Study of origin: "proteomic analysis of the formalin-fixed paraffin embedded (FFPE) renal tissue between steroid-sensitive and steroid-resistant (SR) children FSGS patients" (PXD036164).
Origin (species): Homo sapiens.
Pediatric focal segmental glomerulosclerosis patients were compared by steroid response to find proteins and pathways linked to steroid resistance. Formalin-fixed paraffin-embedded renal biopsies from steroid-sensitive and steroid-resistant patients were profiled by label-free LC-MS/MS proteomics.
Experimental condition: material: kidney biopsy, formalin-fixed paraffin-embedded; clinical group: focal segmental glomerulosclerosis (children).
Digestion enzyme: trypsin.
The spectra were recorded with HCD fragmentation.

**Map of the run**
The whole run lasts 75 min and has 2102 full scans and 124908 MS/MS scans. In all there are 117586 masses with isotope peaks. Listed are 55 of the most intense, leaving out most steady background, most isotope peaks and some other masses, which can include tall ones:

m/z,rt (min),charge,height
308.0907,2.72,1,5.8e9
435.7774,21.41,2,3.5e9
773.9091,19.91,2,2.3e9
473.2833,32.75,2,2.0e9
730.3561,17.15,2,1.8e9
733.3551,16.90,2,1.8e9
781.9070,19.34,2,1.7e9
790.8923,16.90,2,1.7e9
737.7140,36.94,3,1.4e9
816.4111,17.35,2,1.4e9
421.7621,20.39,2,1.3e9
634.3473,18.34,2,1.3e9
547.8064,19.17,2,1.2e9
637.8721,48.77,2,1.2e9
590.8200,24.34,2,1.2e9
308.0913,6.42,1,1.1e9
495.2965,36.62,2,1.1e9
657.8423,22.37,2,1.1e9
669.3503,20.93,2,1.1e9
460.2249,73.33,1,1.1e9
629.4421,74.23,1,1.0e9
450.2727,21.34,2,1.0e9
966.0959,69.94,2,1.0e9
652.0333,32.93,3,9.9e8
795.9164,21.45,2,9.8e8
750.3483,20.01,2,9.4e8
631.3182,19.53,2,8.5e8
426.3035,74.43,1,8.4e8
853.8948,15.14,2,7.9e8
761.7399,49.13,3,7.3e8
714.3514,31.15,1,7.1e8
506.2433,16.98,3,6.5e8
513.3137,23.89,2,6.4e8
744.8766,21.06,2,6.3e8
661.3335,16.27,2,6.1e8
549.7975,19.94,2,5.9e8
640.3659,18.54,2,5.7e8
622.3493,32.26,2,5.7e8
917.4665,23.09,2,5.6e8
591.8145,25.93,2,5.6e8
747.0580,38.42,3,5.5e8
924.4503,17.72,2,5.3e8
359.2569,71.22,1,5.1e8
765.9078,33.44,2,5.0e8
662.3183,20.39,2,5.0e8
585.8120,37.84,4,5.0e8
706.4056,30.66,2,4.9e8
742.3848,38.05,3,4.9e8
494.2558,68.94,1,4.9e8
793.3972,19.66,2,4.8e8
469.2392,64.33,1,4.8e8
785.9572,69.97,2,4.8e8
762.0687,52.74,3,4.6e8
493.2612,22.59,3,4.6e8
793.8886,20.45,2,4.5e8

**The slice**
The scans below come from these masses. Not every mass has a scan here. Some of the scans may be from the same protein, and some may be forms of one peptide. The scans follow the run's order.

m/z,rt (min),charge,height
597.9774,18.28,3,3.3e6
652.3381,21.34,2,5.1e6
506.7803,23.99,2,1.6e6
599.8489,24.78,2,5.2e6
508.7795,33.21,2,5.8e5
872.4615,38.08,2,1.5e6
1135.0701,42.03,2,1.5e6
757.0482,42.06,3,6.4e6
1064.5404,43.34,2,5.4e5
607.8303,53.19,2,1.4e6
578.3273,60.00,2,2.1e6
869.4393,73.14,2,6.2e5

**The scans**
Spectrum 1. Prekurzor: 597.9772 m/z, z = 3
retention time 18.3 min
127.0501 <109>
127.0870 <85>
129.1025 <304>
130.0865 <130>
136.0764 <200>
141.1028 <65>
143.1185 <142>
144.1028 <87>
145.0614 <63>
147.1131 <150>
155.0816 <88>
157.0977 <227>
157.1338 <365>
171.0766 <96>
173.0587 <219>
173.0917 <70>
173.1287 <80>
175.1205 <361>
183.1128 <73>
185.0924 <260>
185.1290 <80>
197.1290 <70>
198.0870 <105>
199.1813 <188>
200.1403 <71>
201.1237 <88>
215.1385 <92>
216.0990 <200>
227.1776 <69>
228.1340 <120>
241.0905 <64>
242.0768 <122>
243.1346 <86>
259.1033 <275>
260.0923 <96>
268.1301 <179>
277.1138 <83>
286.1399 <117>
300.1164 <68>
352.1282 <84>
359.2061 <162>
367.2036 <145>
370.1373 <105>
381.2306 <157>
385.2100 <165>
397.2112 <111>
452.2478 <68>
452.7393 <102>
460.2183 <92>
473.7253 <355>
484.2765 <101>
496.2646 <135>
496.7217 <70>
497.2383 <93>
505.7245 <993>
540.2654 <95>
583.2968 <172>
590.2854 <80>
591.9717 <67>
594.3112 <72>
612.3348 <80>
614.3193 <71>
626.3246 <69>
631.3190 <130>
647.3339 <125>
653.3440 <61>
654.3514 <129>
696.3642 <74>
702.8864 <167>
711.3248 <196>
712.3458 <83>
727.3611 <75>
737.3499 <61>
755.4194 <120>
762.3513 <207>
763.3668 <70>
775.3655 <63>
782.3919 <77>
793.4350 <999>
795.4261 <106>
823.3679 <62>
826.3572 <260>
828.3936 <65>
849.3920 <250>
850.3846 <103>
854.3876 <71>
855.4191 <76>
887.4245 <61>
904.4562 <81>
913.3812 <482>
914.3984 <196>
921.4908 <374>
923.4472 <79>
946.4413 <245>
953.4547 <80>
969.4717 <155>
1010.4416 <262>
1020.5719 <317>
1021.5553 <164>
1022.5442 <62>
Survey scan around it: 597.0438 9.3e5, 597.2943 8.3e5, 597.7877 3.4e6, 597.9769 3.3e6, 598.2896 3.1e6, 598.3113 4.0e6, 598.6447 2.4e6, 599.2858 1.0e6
Annotated peaks: 145.0614 = a2; 173.0587 = b2; 175.1205 = y1; 242.0768 = b3-H2O; 260.0923 = b3; 268.1301 = PST-H2O internal; 286.1399 = PST internal; 359.2061 = y3; 370.1373 = b4-H2O; 385.2100 = PSTV internal; 452.2478 = y8-H2O++; 452.7393 = y8-NH3++; 484.2765 = PSTVV internal; 496.2646 = y4; 583.2968 = y5; 591.9717 = parent-H2O+++; 612.3348 = PSTVVQ internal; 654.3514 = y12++; 702.8864 = y13++; 793.4350 = y7; 854.3876 = b9-NH3; 904.4562 = y8-NH3; 921.4908 = y8; 1020.5719 = y9
Ranking:
#1 GDSQPSTVVQPLSHPSR	firm, 99%
Protein: Isoform B of Annexin A13 (ANXA13, P27216-2)

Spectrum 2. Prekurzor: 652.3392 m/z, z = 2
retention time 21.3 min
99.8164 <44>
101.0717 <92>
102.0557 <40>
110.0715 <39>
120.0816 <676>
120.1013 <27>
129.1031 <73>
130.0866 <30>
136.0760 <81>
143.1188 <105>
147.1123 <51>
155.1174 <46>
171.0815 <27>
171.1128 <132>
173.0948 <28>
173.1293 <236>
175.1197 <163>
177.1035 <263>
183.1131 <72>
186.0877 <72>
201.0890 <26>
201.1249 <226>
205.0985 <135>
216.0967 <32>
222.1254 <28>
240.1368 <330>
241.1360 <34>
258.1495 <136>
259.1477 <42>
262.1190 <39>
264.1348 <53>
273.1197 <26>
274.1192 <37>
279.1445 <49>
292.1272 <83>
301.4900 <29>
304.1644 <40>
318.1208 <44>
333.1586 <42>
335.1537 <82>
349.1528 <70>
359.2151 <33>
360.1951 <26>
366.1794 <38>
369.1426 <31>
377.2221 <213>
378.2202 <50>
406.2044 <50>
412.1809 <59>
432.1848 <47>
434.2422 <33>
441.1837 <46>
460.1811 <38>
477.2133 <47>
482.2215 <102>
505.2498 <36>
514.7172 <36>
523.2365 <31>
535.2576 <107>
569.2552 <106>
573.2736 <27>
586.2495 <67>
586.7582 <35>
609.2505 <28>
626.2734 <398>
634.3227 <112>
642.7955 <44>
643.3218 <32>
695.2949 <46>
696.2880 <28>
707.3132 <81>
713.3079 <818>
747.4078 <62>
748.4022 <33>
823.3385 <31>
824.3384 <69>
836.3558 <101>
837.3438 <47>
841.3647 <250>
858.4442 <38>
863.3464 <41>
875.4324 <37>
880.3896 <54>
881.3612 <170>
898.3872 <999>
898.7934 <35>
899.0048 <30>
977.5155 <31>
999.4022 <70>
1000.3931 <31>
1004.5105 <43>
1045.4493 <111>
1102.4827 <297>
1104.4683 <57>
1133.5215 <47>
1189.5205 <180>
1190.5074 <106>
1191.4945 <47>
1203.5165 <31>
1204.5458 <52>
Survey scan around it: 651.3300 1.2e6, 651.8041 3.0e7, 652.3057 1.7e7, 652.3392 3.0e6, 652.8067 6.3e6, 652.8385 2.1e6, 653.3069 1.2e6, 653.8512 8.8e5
Annotated peaks: 101.0717 = imm Q; 102.0557 = imm E; 129.1031 = y1-H2O; 130.0866 = y1-NH3; 143.1188 = a2; 147.1123 = y1; 171.1128 = b2; 535.2576 = y4; 634.3227 = y5; 643.3218 = parent-H2O++; 747.4078 = y6; 858.4442 = y7-NH3; 1004.5105 = y8
Ranking:
#1 VAEEQLVEC[+57.0215]VK	good, 90%
Protein: Plasmalemma vesicle-associated protein (PLVAP, Q9BX97)
Probably co-isolated: LSGFGQSGSFC[+57.0215]R, charge 2, m/z 651.80; its peaks: 175.1197 = y1; 201.1249 = b2; 482.2215 = y3; 626.2734 = y5; 713.3079 = y6; 841.3647 = y7; 898.3872 = y8; 1045.4493 = y9

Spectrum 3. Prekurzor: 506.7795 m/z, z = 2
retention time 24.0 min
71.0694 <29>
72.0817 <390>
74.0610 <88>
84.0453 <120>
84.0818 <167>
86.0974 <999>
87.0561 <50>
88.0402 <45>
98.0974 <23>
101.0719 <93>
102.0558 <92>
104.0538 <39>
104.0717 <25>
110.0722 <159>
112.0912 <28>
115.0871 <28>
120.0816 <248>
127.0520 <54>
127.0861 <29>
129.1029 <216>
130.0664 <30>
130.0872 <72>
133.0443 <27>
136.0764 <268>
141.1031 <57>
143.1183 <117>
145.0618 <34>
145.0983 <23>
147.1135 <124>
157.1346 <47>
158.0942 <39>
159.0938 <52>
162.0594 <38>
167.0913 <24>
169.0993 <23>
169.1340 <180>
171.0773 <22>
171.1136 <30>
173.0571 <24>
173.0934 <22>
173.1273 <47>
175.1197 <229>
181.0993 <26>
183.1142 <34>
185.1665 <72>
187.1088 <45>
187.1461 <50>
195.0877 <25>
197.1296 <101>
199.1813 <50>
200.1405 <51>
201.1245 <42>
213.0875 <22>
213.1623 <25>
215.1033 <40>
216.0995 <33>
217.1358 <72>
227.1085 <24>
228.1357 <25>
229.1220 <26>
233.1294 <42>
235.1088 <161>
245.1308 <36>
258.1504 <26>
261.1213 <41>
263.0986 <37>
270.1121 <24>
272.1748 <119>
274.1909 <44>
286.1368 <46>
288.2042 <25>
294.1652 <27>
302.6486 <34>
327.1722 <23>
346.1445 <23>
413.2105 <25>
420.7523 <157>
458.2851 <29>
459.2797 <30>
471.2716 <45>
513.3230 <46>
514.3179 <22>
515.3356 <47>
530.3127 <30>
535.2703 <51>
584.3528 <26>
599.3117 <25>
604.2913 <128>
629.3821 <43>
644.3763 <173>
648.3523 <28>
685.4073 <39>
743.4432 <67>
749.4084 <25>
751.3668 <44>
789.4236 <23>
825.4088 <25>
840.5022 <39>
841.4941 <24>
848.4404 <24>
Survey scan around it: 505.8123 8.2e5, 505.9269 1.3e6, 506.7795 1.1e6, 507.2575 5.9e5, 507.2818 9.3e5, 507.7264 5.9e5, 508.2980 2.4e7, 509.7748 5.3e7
Annotated peaks: 72.0817 = imm V; 84.0453 = imm E-H2O; 86.0974 = imm L/I; 88.0402 = imm D; 101.0719 = imm Q; 102.0558 = imm E; 145.0618 = a2; 158.0942 = y1-NH3; 173.0571 = b2; 175.1197 = y1; 270.1121 = b3; 274.1909 = y2; 420.7523 = y7++; 515.3356 = y4; 644.3763 = y5; 743.4432 = y6; 840.5022 = y7
Ranking:
#1 GDPVEQLVR	firm, 99%
Protein: Tensin-2 (TNS2, Q63HR2)

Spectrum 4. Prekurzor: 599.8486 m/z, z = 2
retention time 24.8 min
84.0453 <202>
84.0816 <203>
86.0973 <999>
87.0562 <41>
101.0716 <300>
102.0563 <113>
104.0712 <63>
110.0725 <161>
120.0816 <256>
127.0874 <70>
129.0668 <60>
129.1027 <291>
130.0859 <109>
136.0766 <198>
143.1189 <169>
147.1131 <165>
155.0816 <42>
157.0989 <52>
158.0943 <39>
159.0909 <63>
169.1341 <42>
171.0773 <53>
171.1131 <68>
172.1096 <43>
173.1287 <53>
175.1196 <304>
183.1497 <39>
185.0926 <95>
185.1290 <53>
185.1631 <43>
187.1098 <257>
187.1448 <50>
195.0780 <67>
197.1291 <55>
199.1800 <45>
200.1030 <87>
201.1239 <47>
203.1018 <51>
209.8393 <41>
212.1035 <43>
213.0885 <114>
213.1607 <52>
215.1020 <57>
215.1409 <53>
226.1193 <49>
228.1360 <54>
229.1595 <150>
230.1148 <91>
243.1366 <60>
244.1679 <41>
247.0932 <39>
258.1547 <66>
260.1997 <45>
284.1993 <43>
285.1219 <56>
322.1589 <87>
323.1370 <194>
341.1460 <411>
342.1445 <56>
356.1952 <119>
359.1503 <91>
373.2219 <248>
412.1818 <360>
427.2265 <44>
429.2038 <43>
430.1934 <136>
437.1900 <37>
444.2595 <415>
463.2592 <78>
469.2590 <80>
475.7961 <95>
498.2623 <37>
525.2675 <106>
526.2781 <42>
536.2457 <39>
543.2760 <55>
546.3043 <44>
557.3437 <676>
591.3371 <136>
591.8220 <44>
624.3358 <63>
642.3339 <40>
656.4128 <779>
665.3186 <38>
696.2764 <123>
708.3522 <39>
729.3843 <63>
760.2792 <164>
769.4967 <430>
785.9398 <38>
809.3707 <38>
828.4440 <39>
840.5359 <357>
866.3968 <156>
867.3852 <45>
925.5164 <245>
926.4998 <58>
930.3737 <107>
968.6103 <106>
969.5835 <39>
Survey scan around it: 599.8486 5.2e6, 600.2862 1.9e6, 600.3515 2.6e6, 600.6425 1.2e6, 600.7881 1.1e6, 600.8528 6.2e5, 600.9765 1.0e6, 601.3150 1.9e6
Annotated peaks: 84.0453 = imm E-H2O; 86.0973 = imm L/I; 101.0716 = imm Q; 102.0563 = a1; 158.0943 = y1-NH3; 172.1096 = QA-CO internal; 175.1196 = y1; 185.1290 = AL internal; 200.1030 = QA internal; 203.1018 = a2; 212.1035 = TQ-H2O internal; 213.0885 = b2-H2O; 213.1607 = LV internal; 230.1148 = TQ internal; 258.1547 = y2-H2O; 284.1993 = ALV internal; 341.1460 = b3-H2O; 356.1952 = y3-NH3; 373.2219 = y3; 412.1818 = b4-H2O; 427.2265 = y4-NH3; 430.1934 = b4; 444.2595 = y4; 475.7961 = y9-H2O++; 525.2675 = b5-H2O; 543.2760 = b5; 557.3437 = y5; 591.3371 = parent-NH3++; 624.3358 = b6-H2O; 656.4128 = y6; 769.4967 = y7; 840.5359 = y8
Ranking:
#1 ETQALVLAPTR	firm, 99%
Protein: Eukaryotic initiation factor 4A-II (EIF4A2, Q14240)

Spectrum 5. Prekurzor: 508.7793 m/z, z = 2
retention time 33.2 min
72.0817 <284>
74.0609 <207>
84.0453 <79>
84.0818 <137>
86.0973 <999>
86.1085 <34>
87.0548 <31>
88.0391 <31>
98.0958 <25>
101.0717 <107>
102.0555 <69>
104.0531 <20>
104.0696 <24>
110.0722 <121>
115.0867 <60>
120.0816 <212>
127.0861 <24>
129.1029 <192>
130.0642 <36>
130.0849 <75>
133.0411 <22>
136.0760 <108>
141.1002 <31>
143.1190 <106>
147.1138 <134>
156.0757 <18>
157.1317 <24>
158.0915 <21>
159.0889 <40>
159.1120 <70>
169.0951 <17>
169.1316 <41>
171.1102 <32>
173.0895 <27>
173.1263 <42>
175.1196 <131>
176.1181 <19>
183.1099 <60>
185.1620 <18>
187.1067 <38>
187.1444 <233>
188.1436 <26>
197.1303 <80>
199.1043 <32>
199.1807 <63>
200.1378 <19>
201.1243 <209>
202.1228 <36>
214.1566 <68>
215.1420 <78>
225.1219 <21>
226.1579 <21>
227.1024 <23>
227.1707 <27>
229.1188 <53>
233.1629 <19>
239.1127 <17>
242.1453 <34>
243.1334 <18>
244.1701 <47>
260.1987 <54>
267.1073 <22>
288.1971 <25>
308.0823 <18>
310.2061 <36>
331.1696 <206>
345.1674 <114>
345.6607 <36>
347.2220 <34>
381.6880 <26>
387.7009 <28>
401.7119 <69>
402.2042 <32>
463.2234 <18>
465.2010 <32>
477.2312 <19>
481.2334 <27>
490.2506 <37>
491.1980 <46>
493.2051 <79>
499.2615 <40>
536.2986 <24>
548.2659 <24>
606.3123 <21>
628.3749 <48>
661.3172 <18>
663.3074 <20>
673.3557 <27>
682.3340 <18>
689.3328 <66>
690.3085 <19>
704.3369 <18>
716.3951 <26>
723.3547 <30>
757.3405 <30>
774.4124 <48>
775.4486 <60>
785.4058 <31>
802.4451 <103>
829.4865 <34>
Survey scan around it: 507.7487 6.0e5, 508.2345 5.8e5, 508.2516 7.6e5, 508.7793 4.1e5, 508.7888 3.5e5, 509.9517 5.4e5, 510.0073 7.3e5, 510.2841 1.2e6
Annotated peaks: 86.0973 = imm L/I; 102.0555 = imm E; 110.0722 = imm H; 120.0816 = imm F; 129.1029 = y1-H2O; 130.0849 = y1-NH3; 147.1138 = y1; 215.1420 = a2; 225.1219 = b2-H2O; 243.1334 = b2; 260.1987 = y2; 387.7009 = y6++; 463.2234 = b4-H2O; 481.2334 = b4; 536.2986 = y4; 673.3557 = y5; 757.3405 = b6; 774.4124 = y6
Ranking:
#1 [+27.9949]-ITTHFELK	tentative, 50%
Protein: GTP:AMP phosphotransferase AK3, mitochondrial (AK3, Q9UIJ7), if the peptide is right

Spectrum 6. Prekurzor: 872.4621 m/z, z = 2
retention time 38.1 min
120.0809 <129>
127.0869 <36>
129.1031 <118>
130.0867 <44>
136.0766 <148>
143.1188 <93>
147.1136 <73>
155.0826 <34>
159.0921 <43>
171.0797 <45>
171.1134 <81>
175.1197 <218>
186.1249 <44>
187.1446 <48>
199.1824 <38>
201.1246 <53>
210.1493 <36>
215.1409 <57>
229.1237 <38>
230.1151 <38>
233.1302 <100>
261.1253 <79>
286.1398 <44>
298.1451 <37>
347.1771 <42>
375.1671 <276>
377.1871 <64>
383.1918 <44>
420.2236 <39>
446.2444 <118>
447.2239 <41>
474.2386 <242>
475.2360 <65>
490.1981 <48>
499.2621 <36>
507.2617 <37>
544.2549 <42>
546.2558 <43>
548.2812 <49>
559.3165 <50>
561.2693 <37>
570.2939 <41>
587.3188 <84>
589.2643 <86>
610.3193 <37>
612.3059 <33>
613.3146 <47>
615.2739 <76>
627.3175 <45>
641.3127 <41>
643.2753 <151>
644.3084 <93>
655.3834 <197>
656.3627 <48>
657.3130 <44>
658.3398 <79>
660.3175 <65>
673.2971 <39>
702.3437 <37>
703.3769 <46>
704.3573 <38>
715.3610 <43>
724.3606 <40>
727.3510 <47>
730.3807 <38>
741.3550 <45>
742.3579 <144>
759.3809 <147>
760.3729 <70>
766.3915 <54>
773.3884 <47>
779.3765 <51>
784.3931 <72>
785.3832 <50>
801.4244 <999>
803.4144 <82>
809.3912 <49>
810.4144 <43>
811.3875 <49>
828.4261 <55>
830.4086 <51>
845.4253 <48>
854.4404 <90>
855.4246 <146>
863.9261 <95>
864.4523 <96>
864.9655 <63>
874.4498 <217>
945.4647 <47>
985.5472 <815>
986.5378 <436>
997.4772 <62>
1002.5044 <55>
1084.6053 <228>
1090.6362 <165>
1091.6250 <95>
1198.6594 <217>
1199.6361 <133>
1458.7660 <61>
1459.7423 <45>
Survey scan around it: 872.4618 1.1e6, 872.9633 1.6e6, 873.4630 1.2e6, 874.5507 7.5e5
Annotated peaks: 136.0766 = imm Y; 143.1188 = a2; 171.1134 = b2; 175.1197 = y1; 233.1302 = PY-CO internal; 261.1253 = PY internal; 286.1398 = b3; 375.1671 = PYN internal; 383.1918 = b4; 420.2236 = y4; 474.2386 = y5-NH3; 490.1981 = DPYN internal; 546.2558 = b5; 548.2812 = y6; 587.3188 = PYNVL internal; 627.3175 = b12++; 643.2753 = b6-NH3; 704.3573 = y7; 741.3550 = b7-H2O; 759.3809 = b7; 784.3931 = y8-NH3; 801.4244 = y8; 854.4404 = b8-H2O; 855.4246 = b8-NH3; 863.9261 = parent-NH3++; 985.5472 = y10; 1084.6053 = y11; 1198.6594 = y12; 1458.7660 = y14
Ranking:
#1 GLDPYNVLAPK[+27.9949]GASGTR	good, 90%
Protein: Cytochrome c oxidase subunit 5B, mitochondrial (COX5B, P10606)

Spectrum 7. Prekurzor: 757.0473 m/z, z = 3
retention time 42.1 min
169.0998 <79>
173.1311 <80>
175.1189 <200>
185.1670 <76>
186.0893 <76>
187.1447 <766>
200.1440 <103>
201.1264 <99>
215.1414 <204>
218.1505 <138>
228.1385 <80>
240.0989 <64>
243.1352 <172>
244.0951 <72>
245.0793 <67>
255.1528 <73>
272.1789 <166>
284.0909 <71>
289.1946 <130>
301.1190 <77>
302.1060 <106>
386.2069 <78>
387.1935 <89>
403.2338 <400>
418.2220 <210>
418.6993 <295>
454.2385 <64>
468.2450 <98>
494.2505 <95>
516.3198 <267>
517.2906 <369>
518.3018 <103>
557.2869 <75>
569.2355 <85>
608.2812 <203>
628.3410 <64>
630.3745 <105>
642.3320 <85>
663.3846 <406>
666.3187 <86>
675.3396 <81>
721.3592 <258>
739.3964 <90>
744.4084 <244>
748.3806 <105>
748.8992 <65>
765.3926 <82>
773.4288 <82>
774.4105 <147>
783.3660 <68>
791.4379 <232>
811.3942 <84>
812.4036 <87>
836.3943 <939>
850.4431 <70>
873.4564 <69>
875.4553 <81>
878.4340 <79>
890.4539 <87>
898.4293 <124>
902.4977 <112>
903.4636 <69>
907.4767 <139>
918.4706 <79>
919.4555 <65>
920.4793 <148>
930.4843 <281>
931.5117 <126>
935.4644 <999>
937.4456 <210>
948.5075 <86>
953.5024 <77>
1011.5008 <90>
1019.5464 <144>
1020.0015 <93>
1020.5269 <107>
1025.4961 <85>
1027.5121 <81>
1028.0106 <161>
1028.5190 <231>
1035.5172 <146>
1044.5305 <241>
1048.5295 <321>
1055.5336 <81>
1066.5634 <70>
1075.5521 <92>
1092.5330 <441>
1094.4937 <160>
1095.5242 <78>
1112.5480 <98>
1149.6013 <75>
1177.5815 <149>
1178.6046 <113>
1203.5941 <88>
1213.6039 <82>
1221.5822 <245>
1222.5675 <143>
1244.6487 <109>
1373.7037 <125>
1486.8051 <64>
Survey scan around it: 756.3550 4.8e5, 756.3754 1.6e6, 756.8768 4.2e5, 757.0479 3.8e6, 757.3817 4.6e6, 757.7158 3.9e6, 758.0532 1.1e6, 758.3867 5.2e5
Annotated peaks: 175.1189 = y1; 187.1447 = a2; 215.1414 = b2; 418.2220 = y3; 517.2906 = y4; 630.3745 = y5; 744.4084 = y6; 812.4036 = y14++; 873.4564 = y7; 878.4340 = b8-H2O; 898.4293 = y16++; 930.4843 = y8; 1027.5121 = y9-NH3; 1044.5305 = y9; 1094.4937 = b10-H2O; 1244.6487 = y11; 1373.7037 = y12
Ranking:
#1 TIC[+57.0215]VGDHIESINGENIVGWR	firm, 99%
Protein: PDZ domain-containing protein GIPC2 (GIPC2, Q8TF65)

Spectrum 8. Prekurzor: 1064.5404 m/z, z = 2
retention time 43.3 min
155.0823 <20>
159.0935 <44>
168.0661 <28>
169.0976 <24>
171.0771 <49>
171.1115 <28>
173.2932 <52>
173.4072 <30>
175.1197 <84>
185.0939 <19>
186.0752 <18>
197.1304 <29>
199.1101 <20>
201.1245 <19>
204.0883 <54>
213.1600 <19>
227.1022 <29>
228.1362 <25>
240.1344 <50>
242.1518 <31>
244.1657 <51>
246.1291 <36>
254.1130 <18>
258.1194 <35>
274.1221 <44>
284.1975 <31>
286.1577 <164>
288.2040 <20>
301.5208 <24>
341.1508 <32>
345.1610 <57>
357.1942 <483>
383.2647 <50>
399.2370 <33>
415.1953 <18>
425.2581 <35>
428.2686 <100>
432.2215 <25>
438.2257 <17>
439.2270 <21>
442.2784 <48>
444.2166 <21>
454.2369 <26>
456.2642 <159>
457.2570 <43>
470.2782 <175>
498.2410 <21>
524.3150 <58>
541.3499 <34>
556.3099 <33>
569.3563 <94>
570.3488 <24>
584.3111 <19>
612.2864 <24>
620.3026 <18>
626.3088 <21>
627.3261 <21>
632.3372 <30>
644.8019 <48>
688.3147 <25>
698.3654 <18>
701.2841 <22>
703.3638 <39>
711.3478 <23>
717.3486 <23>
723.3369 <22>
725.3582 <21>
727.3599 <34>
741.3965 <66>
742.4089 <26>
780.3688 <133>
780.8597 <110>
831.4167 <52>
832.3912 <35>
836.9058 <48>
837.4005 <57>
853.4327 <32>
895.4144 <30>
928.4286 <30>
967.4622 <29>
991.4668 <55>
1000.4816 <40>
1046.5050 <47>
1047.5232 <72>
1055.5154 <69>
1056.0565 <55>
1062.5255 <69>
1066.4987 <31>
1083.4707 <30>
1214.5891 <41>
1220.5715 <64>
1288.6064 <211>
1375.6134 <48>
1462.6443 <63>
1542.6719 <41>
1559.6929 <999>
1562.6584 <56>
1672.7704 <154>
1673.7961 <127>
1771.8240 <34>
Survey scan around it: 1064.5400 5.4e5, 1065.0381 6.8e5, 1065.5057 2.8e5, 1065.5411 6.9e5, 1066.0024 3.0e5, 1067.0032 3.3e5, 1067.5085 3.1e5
Annotated peaks: 159.0935 = imm W; 171.1115 = AV internal; 175.1197 = y1; 185.0939 = PS internal; 199.1101 = PE-CO internal; 201.1245 = SL internal; 213.1600 = VL internal; 227.1022 = PE internal; 242.1518 = LQ internal; 284.1975 = AVL internal; 286.1577 = b2; 357.1942 = b3; 415.1953 = y3-NH3; 428.2686 = a4; 432.2215 = y3; 456.2642 = b4; 470.2782 = WAVL internal; 632.3372 = y5; 644.8019 = y12++; 688.3147 = y13++; 703.3638 = y6; 780.3688 = y15++; 831.4167 = y8; 836.9058 = y16++; 837.4005 = y16++ isotope; 991.4668 = y9; 1055.5154 = parent-H2O++; 1288.6064 = y12; 1375.6134 = y13; 1462.6443 = y14; 1542.6719 = y15-NH3; 1559.6929 = y15; 1672.7704 = y16
Ranking:
#1 VWAVLPSSPEAC[+57.0215]GAASLQER	firm, 99%
Protein: Iron-sulfur cluster assembly factor IBA57, mitochondrial (IBA57, Q5T440)

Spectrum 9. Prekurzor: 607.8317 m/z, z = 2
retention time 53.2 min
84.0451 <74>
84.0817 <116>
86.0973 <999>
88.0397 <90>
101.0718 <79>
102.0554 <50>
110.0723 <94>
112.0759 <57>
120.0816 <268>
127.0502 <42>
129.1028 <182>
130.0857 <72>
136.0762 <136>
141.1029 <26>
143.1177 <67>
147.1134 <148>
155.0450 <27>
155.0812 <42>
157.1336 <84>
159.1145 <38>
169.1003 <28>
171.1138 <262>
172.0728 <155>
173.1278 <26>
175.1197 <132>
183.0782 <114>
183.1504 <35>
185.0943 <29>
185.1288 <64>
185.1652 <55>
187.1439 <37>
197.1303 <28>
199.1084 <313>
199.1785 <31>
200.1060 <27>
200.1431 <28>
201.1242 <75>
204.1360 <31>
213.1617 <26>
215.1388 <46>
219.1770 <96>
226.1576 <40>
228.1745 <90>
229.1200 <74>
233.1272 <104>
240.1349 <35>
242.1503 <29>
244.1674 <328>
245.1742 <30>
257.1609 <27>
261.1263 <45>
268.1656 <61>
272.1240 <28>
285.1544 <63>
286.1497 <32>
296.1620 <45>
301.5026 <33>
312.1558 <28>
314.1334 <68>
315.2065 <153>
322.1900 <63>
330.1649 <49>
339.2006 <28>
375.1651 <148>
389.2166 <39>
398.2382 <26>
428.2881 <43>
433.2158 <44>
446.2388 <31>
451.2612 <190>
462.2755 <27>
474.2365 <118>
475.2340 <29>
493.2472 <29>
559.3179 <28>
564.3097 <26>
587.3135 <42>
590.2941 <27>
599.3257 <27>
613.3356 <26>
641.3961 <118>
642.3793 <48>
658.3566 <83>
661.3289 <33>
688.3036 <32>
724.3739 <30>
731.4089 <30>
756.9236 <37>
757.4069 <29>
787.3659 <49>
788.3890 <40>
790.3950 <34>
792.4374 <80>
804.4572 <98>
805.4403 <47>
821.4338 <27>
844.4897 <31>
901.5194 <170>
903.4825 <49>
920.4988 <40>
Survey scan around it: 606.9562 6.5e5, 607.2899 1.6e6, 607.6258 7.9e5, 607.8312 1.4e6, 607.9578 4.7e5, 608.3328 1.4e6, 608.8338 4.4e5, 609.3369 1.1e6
Annotated peaks: 84.0817 = imm K-NH3; 86.0973 = imm L/I; 88.0397 = imm D; 129.1028 = y1-H2O; 130.0857 = y1-NH3; 136.0762 = imm Y; 147.1134 = y1; 157.1336 = LA-CO internal; 171.1138 = a2; 185.1288 = LA internal; 185.1652 = VL-CO internal; 199.1084 = b2; 201.1242 = LD-CO internal; 213.1617 = VL internal; 226.1576 = y2-H2O; 229.1200 = LD internal; 233.1272 = PY-CO internal; 244.1674 = y2; 261.1263 = PY internal; 314.1334 = b3; 315.2065 = y3; 375.1651 = PYN internal; 398.2382 = NVLA internal; 428.2881 = y4; 451.2612 = y8++; 474.2365 = PYNV internal; 641.3961 = y6; 658.3566 = PYNVLA internal; 688.3036 = b6; 787.3659 = b7; 804.4572 = y7; 901.5194 = y8
Ranking:
#1 [+27.9949]-GLDPYNVLAPK	good, 85%
Protein: Cytochrome c oxidase subunit 5B, mitochondrial (COX5B, P10606)

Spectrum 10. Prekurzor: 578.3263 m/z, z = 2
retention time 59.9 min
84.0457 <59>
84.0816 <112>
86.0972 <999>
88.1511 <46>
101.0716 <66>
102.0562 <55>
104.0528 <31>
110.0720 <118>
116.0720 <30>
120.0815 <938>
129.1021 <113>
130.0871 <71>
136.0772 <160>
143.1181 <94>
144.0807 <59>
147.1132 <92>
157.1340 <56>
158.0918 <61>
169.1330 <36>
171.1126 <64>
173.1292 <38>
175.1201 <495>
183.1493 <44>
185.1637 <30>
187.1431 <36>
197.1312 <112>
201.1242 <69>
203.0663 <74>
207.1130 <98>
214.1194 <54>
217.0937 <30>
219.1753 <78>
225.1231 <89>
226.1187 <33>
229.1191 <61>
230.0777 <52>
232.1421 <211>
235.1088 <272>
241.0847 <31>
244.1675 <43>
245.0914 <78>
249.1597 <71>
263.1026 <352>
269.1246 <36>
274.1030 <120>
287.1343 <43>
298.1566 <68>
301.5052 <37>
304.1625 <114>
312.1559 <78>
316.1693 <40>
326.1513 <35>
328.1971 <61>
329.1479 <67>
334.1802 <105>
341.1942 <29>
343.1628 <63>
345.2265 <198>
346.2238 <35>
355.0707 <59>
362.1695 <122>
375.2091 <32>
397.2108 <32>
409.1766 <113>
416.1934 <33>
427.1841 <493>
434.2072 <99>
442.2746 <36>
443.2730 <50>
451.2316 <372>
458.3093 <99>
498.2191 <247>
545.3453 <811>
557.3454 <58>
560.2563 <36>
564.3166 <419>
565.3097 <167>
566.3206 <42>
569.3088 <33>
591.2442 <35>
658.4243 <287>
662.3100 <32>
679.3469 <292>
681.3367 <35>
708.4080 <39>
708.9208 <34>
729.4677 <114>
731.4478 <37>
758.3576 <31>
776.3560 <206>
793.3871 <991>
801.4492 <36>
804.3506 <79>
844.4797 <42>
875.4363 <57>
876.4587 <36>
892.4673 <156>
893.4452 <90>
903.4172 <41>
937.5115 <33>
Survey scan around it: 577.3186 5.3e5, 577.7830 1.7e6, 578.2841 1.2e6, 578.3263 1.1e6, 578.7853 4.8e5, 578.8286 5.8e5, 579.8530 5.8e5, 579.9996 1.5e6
Annotated peaks: 84.0457 = a1; 86.0972 = imm L/I; 101.0716 = imm Q; 158.0918 = y1-NH3; 175.1201 = y1; 197.1312 = a2; 207.1130 = b2-H2O; 225.1231 = b2; 232.1421 = y2; 274.1030 = SDA internal; 312.1559 = b3; 328.1971 = y3-NH3; 345.2265 = y3; 409.1766 = b4-H2O; 427.1841 = b4; 458.3093 = y4; 498.2191 = b5; 545.3453 = y5; 569.3088 = parent-H2O++; 658.4243 = y6; 729.4677 = y7; 844.4797 = y8
Ranking:
#1 [-17.0265]-QLSDAISIIGR	firm, 99%
Protein: Exportin-2 (CSE1L, P55060)

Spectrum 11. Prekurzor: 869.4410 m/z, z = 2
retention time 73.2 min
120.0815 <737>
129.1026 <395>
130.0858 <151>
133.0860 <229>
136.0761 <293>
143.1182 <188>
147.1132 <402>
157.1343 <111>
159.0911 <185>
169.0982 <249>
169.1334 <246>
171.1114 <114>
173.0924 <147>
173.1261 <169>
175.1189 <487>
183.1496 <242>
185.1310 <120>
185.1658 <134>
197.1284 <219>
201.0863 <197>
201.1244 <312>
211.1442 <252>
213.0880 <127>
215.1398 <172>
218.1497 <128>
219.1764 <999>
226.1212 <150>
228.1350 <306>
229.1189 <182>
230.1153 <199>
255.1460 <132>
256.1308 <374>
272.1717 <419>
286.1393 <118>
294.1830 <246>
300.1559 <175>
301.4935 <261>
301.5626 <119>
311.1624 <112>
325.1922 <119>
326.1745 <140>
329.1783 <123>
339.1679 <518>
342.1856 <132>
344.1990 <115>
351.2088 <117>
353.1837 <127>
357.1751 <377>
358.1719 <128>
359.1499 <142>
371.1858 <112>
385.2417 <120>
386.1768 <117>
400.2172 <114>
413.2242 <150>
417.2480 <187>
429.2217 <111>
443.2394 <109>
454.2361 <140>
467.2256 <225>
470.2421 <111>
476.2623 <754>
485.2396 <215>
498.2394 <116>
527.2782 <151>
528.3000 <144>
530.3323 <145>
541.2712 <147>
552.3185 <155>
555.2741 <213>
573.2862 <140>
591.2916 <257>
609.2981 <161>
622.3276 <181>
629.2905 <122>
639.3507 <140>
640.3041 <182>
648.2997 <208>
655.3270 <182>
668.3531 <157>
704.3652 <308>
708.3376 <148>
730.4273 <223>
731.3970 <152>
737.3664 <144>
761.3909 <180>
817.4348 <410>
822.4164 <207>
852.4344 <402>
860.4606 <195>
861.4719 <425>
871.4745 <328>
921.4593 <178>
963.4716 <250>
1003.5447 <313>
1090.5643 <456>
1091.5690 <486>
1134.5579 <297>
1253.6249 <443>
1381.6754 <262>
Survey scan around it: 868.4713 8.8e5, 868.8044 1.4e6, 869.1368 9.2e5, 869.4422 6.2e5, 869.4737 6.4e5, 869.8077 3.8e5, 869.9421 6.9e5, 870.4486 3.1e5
Annotated peaks: 120.0815 = imm F; 136.0761 = imm Y; 159.0911 = imm W; 175.1189 = y1; 228.1350 = a2; 255.1460 = y2-NH3; 256.1308 = b2; 272.1717 = y2; 286.1393 = LDG internal; 329.1783 = a3; 339.1679 = b3-H2O; 357.1751 = b3; 467.2256 = b4-H2O; 476.2623 = y4; 485.2396 = b4; 573.2862 = y5-H2O; 591.2916 = y5; 648.2997 = b5; 704.3652 = y6; 1003.5447 = y8; 1090.5643 = y9; 1091.5690 = y9 isotope; 1253.6249 = y10; 1381.6754 = y11
Ranking:
#1 [+27.9949]-NLTQYSWLLDGFPR	good, 90%
Protein: GTP:AMP phosphotransferase AK3, mitochondrial (AK3, Q9UIJ7)

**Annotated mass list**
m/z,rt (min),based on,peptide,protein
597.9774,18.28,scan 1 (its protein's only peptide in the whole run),GDSQPSTVVQPLSHPSR,ANXA13 (rests on one peptide)
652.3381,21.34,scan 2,VAEEQLVEC[+57.0215]VK,PLVAP
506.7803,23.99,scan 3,GDPVEQLVR,TNS2
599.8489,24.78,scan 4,ETQALVLAPTR,EIF4A2
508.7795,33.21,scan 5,[+27.9949]-ITTHFELK (uncertain),"AK3, if the peptide is right"
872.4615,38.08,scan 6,GLDPYNVLAPK[+27.9949]GASGTR,COX5B
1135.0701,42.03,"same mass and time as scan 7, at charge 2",TIC[+57.0215]VGDHIESINGENIVGWR,GIPC2
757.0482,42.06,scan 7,TIC[+57.0215]VGDHIESINGENIVGWR,GIPC2
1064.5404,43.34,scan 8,VWAVLPSSPEAC[+57.0215]GAASLQER,IBA57
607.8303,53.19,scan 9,[+27.9949]-GLDPYNVLAPK,COX5B
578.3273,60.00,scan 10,[-17.0265]-QLSDAISIIGR,CSE1L
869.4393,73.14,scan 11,[+27.9949]-NLTQYSWLLDGFPR,AK3

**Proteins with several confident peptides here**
- Scans 6 and 9: 2 peptides of Cytochrome c oxidase subunit 5B, mitochondrial (COX5B, P10606). These scans cover residues 58-74 of its 129 residues.